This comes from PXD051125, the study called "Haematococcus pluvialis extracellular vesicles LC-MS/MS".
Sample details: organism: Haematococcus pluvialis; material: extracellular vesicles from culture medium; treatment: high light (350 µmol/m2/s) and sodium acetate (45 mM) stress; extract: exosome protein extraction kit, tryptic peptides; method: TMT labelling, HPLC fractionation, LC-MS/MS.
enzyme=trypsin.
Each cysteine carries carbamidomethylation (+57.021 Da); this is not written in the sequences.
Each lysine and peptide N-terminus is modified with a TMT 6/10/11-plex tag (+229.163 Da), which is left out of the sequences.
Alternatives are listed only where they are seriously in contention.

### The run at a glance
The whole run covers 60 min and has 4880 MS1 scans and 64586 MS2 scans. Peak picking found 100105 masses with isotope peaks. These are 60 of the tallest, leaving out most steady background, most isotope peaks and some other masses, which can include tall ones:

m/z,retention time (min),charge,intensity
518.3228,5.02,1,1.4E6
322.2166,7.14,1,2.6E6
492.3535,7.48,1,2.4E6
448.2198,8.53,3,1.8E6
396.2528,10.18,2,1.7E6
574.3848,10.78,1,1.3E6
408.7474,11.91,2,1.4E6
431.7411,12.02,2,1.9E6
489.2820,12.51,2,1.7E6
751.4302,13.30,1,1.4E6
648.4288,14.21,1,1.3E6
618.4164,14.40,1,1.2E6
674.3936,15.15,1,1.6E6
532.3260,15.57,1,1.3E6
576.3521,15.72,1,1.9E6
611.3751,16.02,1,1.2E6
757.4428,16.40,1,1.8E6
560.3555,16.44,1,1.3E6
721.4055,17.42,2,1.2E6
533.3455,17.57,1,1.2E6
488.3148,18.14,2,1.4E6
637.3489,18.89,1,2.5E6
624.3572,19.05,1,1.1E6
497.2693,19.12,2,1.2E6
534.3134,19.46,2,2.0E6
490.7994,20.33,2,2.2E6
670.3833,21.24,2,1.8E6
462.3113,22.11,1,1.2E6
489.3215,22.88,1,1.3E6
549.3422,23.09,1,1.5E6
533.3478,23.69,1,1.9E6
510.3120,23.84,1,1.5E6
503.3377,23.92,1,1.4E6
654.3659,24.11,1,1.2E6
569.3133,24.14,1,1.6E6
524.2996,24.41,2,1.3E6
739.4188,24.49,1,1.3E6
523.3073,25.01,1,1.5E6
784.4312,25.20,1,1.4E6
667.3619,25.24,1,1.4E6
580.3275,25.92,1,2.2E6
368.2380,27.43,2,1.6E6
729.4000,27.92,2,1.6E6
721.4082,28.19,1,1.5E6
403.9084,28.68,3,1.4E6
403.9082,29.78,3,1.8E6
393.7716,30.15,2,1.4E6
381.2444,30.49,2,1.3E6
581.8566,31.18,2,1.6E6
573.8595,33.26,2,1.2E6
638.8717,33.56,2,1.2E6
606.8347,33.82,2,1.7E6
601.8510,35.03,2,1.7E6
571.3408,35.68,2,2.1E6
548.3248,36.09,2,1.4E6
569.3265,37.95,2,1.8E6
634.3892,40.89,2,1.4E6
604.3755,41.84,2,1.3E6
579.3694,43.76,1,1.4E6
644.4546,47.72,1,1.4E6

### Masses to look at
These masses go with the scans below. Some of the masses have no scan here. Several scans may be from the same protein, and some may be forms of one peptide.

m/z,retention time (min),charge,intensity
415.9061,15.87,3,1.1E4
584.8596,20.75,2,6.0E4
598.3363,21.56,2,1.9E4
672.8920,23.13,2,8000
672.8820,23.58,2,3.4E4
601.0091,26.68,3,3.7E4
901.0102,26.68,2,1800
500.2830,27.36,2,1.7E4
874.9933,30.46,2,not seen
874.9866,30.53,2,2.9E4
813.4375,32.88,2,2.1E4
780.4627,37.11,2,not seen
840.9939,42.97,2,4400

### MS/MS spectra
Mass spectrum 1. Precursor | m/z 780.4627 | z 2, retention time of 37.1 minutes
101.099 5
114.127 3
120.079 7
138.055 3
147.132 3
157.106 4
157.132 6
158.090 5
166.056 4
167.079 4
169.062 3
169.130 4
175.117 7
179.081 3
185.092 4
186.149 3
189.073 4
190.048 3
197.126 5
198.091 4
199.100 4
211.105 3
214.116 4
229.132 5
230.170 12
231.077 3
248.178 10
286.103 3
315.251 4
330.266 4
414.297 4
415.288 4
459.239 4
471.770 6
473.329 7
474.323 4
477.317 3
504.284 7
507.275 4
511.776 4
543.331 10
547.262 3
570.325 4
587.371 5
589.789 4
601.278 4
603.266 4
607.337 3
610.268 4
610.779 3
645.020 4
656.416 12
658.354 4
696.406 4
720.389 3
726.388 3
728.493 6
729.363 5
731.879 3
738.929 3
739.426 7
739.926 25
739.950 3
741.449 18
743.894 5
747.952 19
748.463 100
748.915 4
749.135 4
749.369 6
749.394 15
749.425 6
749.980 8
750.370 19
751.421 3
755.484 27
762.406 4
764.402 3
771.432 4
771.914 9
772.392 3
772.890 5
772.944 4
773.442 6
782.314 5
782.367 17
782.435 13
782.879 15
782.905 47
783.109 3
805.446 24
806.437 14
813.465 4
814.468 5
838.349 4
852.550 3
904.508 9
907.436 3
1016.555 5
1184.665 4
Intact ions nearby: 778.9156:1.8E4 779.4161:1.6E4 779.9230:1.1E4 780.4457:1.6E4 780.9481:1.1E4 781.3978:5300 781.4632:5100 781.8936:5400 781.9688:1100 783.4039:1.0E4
Hits:
- ALELVPGQM[Oxidation]K, probability 0.45
Ion assignments: 230.170: tag ion | 414.297: b2 | 543.331: b3 | 587.371: y3-64 | 656.416: b4 | 741.449: y5-64 | 748.463: prec-64(2+) | 755.484: b5 | 805.446: y5 | 852.550: b6 | 904.508: y6 | 1184.665: b9

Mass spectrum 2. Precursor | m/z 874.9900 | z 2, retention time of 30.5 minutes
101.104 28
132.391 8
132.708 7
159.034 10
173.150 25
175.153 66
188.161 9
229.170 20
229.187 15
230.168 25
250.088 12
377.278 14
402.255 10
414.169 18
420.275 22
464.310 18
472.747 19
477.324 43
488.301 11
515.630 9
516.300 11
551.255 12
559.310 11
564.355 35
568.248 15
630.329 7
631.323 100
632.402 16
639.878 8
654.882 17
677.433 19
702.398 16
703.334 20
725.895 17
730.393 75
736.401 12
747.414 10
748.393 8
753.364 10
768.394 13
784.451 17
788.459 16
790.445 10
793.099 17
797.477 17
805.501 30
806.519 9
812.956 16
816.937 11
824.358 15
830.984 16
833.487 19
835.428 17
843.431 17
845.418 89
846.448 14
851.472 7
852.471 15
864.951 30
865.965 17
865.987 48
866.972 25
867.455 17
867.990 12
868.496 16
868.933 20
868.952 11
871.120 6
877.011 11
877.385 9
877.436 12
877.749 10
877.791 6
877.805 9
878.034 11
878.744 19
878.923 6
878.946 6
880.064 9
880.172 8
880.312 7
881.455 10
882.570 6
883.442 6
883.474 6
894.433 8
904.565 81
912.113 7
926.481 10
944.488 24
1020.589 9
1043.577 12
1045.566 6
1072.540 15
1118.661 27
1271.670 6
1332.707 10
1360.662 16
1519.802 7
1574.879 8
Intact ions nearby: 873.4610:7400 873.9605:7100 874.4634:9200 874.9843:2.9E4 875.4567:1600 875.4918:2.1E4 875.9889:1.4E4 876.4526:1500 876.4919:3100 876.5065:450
Hits:
- ATNDVDVQLSTK, probability 0.99
Ion assignments: 230.168: tag ion | 402.255: b2 | 477.324: y2 | 488.301: a3 | 516.300: b3 | 564.355: y3 | 631.323: b4 | 677.433: y4 | 702.398: a5 | 730.393: b5 | 805.501: y5 | 845.418: b6 | 865.987: prec-18(2+) | 904.565: y6 | 926.481: b7-18 | 944.488: b7 | 1072.540: b8 | 1118.661: y8

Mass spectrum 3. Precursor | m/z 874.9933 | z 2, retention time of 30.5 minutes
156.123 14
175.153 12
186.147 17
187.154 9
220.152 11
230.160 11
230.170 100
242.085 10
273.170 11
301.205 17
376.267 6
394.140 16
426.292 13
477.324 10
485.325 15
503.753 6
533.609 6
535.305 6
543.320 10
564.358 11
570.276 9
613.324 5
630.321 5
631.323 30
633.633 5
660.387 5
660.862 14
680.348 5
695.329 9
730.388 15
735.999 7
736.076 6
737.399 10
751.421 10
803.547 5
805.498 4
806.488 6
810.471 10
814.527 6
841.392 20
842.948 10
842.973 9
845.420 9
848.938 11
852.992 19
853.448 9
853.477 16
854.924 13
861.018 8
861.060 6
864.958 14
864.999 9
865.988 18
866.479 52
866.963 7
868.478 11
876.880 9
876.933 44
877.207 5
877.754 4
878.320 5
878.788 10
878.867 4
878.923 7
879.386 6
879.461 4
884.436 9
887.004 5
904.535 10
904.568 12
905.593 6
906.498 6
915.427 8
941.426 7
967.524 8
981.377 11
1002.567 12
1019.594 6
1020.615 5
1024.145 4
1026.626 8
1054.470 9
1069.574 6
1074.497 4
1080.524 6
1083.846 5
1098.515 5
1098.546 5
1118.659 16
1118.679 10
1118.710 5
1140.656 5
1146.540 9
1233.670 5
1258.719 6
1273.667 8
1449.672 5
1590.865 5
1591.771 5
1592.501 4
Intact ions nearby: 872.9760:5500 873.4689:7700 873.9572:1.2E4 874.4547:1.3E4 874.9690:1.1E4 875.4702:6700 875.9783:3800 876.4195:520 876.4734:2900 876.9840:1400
Same precursor as scan 2 and at about the same time. The peaks in common include scan 2's b4, b5, b6, y2, y3, y5, y6 and y8.
Hits:
- ATNDVDVQLSTK, probability 0.99
Ion assignments: 230.170: tag ion | 301.205: b1 | 477.324: y2 | 564.358: y3 | 613.324: b4-18 | 631.323: b4 | 730.388: b5 | 805.498: y5 | 845.420: b6 | 865.988: prec-18(2+) | 866.479: prec-17(2+) | 904.568: y6 | 1002.567: y7-17 | 1019.594: y7 | 1118.659: y8 | 1233.670: y9

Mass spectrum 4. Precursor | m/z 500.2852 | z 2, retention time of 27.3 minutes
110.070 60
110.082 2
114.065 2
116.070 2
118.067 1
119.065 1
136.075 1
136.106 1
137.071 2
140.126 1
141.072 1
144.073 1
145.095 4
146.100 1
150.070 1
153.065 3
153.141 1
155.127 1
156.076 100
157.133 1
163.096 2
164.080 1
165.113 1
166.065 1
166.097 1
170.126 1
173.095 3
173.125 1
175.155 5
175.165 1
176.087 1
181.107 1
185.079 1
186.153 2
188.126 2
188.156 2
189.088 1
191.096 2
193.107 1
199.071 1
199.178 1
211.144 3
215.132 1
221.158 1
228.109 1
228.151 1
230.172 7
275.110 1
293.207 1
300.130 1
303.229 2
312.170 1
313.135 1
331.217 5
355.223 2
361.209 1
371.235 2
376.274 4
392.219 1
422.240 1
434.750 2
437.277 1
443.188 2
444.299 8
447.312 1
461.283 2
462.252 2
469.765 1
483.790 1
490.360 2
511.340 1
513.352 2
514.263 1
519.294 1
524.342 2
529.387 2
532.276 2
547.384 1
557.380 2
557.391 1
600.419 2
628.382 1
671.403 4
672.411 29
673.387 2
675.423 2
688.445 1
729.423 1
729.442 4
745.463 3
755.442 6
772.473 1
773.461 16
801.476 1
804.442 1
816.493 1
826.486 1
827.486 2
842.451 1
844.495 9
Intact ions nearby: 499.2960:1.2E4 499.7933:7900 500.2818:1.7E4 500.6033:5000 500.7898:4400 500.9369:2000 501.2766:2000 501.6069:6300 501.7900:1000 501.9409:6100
Hits:
- TLLDTAH, probability 0.90
Ion assignments: 110.070: imm H | 156.076: y1 | 230.172: tag ion | 331.217: b1 | 443.188: y4 | 444.299: b2 | 529.387: a3 | 557.391: b3 | 672.411: b4 | 745.463: a5 | 755.442: b5-18 | 773.461: b5 | 826.486: b6-18 | 844.495: b6

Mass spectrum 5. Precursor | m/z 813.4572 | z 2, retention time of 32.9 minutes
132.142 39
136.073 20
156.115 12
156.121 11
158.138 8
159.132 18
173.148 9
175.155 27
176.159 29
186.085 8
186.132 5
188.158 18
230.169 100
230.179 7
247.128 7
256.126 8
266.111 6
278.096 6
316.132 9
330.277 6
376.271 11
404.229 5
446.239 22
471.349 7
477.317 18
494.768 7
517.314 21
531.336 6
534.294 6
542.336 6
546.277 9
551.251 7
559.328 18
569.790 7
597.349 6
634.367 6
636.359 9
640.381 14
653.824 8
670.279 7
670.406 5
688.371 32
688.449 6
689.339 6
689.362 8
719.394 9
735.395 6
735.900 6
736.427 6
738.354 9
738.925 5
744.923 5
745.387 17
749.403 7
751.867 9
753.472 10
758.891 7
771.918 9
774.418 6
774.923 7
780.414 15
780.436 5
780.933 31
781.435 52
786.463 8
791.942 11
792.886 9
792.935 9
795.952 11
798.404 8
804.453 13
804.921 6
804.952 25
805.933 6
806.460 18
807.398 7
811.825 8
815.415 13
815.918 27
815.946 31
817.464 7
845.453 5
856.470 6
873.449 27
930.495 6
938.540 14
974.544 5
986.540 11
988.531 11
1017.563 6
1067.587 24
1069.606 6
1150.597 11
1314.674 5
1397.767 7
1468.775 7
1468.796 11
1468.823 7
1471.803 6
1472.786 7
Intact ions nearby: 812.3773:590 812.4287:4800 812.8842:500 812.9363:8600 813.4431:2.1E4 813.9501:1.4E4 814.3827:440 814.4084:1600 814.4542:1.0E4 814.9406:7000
Hits:
- SEIEGQLYTK, probability 0.99
Ion assignments: 136.073: imm Y | 230.169: tag ion | 376.271: y1 | 446.239: b2 | 477.317: y2 | 531.336: a3 | 534.294: y7(2+) | 559.328: b3 | 640.381: y3 | 688.371: b4 | 736.427: y4-17 | 745.387: b5 | 753.472: y4 | 804.453: prec-18(2+) | 804.952: prec-17(2+) | 845.453: a6 | 873.449: b6 | 938.540: y6 | 986.540: b7 | 1067.587: y7

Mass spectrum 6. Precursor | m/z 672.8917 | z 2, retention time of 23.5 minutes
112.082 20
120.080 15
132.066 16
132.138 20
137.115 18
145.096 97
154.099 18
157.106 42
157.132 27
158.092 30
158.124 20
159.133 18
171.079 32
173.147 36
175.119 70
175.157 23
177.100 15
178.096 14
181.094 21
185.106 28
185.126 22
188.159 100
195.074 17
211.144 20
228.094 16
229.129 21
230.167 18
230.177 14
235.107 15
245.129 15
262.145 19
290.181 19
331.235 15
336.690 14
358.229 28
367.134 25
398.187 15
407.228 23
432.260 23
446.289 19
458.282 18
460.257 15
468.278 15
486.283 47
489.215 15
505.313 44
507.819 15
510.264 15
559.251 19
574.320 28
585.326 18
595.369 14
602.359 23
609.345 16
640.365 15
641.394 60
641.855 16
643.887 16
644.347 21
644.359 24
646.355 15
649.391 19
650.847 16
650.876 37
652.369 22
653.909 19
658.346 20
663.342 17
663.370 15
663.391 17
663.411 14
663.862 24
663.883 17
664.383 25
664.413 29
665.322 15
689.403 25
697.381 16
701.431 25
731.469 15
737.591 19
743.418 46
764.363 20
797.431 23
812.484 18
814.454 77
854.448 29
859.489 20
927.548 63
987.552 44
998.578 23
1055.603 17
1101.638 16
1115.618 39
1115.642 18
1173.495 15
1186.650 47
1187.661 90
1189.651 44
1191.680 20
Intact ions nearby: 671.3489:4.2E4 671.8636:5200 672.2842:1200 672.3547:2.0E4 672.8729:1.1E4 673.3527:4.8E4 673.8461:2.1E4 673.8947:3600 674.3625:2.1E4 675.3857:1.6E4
Hits:
- QQSAVALATAR, probability 0.99
Ion assignments: 157.106: y1-18 | 158.092: y1-17 | 175.119: y1 | 229.129: y2-17 | 230.167: tag ion | 358.229: b1 | 458.282: a2 | 468.278: b2-18 | 486.283: b2 | 585.326: y6-17 | 602.359: y6 | 644.359: b4 | 663.883: prec-18(2+) | 664.383: prec-17(2+) | 701.431: y7 | 743.418: b5 | 797.431: b6-17 | 814.454: b6 | 859.489: y9 | 927.548: b7 | 987.552: y10 | 998.578: b8

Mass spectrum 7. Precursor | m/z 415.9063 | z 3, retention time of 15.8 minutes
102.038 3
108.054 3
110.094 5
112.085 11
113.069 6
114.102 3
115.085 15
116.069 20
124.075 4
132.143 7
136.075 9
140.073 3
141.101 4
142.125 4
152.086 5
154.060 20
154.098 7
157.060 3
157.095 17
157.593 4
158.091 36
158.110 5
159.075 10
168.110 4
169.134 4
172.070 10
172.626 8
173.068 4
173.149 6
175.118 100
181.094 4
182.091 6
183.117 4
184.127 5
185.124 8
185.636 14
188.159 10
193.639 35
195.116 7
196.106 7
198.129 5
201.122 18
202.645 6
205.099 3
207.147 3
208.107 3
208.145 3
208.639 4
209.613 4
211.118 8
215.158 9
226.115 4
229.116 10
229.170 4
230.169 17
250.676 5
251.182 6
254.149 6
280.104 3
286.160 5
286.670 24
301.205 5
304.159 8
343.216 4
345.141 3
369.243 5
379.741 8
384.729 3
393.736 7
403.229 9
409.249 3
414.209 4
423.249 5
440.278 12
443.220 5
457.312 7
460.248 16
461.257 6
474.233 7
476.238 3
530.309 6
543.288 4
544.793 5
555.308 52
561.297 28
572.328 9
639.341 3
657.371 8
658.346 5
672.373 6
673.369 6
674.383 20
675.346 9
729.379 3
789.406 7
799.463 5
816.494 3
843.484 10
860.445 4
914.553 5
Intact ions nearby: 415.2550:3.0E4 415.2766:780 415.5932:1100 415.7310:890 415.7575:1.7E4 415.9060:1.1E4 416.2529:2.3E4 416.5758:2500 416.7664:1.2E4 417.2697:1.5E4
Hits:
- RADITGVER, probability 0.99
Ion assignments: 157.095: internal GV | 158.091: y1-17 | 159.075: internal TG | 175.118: y1 | 193.639: b1(2+) | 201.122: internal DI-28 | 229.116: internal DI | 230.169: tag ion | 286.670: b3(2+) | 304.159: y2 | 343.216: b4(2+) | 384.729: b5-18(2+) | 393.736: b5(2+) | 403.229: y3 | 440.278: b2-17 | 443.220: y4-17 | 460.248: y4 | 543.288: y5-18 | 555.308: b3-17 | 561.297: y5 | 572.328: b3 | 674.383: y6 | 789.406: y7 | 843.484: b6 | 860.445: y8

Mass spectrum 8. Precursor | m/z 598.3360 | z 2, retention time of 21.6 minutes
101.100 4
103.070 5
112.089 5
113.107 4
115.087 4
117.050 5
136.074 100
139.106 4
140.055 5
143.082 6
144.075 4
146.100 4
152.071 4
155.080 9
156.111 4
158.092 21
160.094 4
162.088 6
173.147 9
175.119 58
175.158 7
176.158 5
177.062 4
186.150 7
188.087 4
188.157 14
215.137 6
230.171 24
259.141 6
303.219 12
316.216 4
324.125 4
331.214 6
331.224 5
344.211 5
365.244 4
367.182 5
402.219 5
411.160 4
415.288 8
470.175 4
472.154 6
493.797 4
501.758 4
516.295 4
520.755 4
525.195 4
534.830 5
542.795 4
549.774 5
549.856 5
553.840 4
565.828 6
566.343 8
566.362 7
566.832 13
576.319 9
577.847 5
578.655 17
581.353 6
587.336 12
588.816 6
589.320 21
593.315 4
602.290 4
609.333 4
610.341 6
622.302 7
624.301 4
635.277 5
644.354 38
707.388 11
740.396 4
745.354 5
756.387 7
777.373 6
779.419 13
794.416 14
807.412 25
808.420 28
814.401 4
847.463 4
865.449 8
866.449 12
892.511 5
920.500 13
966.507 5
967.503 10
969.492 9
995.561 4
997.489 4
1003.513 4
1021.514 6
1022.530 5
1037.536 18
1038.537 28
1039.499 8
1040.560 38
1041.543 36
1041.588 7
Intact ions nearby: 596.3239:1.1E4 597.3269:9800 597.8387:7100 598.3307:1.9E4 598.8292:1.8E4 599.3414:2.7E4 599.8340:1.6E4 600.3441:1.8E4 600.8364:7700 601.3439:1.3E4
Hits:
- TANAGYLTR, probability 0.99
Ion assignments: 136.074: imm Y | 158.092: y1-17 | 175.119: y1 | 230.171: tag ion | 259.141: y2-17 | 303.219: a1 | 331.214: b1 | 516.295: b3 | 587.336: b4 | 609.333: y5 | 644.354: b5 | 779.419: a6 | 794.416: y7 | 807.412: b6 | 865.449: y8 | 892.511: a7 | 920.500: b7

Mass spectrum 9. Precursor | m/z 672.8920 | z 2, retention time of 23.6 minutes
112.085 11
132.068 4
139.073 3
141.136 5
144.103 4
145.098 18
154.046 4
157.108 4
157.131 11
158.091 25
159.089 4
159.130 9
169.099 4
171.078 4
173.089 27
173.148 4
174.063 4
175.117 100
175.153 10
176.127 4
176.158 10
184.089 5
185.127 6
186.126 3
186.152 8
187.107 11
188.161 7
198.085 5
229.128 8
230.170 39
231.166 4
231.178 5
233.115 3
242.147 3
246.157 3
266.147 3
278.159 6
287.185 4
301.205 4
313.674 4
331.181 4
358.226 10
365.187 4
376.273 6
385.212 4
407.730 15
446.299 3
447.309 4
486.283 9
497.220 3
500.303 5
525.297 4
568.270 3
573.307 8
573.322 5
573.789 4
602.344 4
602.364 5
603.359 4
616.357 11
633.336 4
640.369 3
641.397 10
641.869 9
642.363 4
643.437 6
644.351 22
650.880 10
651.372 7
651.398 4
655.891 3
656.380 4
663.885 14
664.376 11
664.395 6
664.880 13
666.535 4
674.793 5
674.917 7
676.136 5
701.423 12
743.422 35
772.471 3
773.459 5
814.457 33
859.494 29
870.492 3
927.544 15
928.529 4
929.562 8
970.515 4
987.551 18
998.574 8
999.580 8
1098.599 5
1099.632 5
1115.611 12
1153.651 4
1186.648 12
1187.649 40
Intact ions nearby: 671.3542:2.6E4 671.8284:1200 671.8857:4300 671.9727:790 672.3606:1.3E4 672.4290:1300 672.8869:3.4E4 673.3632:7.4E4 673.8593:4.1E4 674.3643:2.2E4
The same precursor as scan 6 and at about the same time. Recurring here: that scan's b6, b7, b8, y1, y6, y7, y9 and y10.
Hits:
- QQSAVALATAR, probability 0.99
Ion assignments: 112.085: imm R-17 | 157.108: y1-18 | 158.091: y1-17 | 173.089: internal AT | 175.117: y1 | 185.127: internal AL | 229.128: y2-17 | 230.170: tag ion | 242.147: internal AVA | 246.157: y2 | 358.226: b1 | 486.283: b2 | 573.322: b3 | 602.364: y6 | 616.357: a4 | 644.351: b4 | 663.885: prec-18(2+) | 664.376: prec-17(2+) | 664.880: prec-17(2+) isotope | 701.423: y7 | 743.422: b5 | 772.471: y8 | 814.457: b6 | 859.494: y9 | 927.544: b7 | 970.515: y10-17 | 987.551: y10 | 998.574: b8 | 999.580: b8 isotope | 1099.632: b9 | 1153.651: b10-17

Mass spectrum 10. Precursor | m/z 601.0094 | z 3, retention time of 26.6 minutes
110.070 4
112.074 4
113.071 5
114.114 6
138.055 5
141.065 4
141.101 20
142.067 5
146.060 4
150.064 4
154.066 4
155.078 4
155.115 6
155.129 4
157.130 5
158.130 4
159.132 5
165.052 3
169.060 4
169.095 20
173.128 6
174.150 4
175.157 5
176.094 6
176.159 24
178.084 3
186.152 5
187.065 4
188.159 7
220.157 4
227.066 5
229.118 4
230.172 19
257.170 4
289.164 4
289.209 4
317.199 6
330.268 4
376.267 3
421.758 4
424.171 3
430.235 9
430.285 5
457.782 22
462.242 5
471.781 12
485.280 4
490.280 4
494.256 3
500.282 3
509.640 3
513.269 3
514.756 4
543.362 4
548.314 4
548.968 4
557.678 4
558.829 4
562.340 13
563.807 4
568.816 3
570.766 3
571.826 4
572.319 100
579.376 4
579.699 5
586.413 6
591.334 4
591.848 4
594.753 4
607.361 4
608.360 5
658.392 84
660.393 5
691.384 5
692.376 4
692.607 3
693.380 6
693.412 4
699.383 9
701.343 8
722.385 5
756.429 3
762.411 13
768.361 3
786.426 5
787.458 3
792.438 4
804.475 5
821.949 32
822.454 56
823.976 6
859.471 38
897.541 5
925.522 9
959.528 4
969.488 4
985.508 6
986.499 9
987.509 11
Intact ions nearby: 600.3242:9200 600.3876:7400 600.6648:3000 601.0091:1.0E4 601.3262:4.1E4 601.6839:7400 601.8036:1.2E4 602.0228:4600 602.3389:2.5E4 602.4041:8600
Hits:
- SLLDQRPAEGEK, probability 0.99
Ion assignments: 230.172: tag ion | 289.209: a1 | 317.199: b1 | 430.235: y6(2+) | 430.285: b2 | 471.781: b6(2+) | 543.362: b3 | 562.340: y3 | 563.807: y8-17(2+) | 572.319: y8(2+) | 658.392: b4 | 691.384: y4 | 762.411: y5 | 859.471: y6 | 925.522: b6-17

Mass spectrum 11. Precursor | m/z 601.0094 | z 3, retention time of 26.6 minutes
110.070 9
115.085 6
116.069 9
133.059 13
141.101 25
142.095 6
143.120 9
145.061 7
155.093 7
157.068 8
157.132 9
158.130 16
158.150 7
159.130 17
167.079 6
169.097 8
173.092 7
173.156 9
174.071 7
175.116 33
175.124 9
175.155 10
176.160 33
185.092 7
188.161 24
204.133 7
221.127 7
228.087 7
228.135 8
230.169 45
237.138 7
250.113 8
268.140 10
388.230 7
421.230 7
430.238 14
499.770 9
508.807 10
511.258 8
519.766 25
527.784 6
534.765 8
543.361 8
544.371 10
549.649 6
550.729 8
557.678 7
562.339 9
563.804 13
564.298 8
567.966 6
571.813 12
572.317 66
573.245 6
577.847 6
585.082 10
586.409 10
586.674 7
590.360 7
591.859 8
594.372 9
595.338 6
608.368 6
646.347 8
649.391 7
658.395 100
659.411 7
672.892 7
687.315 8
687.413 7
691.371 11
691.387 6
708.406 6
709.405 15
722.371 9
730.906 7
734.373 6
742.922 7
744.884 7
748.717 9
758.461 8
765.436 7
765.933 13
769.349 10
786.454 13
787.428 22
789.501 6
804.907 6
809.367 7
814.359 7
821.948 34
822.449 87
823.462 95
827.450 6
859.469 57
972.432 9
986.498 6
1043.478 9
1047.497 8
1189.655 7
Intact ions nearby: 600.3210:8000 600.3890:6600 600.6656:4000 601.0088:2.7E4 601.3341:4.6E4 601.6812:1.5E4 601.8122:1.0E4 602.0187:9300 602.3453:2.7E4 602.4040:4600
The same precursor as scan 10 and at about the same time. Shared peaks include that scan's b4, y3, y4, y6, y6(2+) and y8(2+).
Hits:
- SLLDQRPAEGEK, probability 0.99
Ion assignments: 230.169: tag ion | 421.230: y6-18(2+) | 430.238: y6(2+) | 499.770: y7-17(2+) | 562.339: y3 | 563.804: y8-17(2+) | 572.317: y8(2+) | 595.338: prec-17(3+) | 658.395: b4 | 691.387: y4 | 758.461: a5 | 786.454: b5 | 859.469: y6

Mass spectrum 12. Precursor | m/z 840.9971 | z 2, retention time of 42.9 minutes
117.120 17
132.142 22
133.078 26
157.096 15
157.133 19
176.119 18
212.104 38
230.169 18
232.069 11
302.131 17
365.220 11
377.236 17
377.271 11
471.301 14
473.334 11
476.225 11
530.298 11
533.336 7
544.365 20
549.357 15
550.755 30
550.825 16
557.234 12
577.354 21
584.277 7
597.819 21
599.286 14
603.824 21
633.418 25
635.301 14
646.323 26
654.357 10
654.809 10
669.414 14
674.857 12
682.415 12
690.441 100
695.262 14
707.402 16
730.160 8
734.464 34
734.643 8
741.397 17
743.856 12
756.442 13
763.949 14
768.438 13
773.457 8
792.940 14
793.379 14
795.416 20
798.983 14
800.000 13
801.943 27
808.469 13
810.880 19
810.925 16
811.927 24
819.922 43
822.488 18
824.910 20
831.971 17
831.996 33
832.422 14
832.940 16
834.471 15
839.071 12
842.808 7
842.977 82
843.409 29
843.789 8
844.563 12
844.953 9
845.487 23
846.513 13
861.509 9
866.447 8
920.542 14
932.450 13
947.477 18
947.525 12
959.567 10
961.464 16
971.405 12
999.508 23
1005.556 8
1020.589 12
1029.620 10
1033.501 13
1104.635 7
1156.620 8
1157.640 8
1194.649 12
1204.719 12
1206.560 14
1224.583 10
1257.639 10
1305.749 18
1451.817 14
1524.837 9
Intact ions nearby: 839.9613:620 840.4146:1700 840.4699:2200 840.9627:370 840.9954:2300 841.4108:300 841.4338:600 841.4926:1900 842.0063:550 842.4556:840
Hits:
- FTVIEQTGSLK, probability 0.55
Ion assignments: 230.169: tag ion | 377.236: b1 | 549.357: a3 | 577.354: b3 | 633.418: y4 | 690.441: b4 | 734.464: y5 | 831.996: prec-18(2+) | 845.487: y6-17 | 947.525: b6 | 1104.635: y8 | 1305.749: b10

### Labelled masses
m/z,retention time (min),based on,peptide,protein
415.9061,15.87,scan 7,RADITGVER,rpoC2
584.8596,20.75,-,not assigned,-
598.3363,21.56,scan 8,TANAGYLTR,rpoC2
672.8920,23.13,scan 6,QQSAVALATAR,a variant or close relative of S1 motif domain-containing protein (A0A699YW79)
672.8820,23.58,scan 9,QQSAVALATAR,a variant or close relative of S1 motif domain-containing protein (A0A699YW79)
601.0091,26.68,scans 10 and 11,SLLDQRPAEGEK,rpoC2
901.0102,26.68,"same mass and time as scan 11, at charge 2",SLLDQRPAEGEK,rpoC2
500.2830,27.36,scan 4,TLLDTAH,rpoC2
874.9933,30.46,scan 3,ATNDVDVQLSTK,S1 motif domain-containing protein (A0A699YW79)
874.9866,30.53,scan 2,ATNDVDVQLSTK,S1 motif domain-containing protein (A0A699YW79)
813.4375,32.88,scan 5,SEIEGQLYTK,rpoC2
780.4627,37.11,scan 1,ALELVPGQM[Oxidation]K (only a guess),"S1 motif domain-containing protein (A0A699YW79), if the peptide is right"
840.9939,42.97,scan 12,FTVIEQTGSLK (uncertain),"rpoC2, if the peptide is right"

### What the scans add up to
- Scans 2, 3, 6 and 9: 2 peptides of S1 motif domain-containing protein (HaLaN_09783, A0A699YW79, Haematococcus lacustris) or of its close relatives. Scan 1 may belong here too.
- Scans 4, 5, 7, 8, 10 and 11: 5 peptides of DNA-directed RNA polymerase subunit beta'' (rpoC2, A0A0S2IDB4, Haematococcus lacustris). These scans cover residues 205-213, 313-321, 567-576, 927-933 and 1176-1187 of its 4014 residues. Scan 12 may belong here too.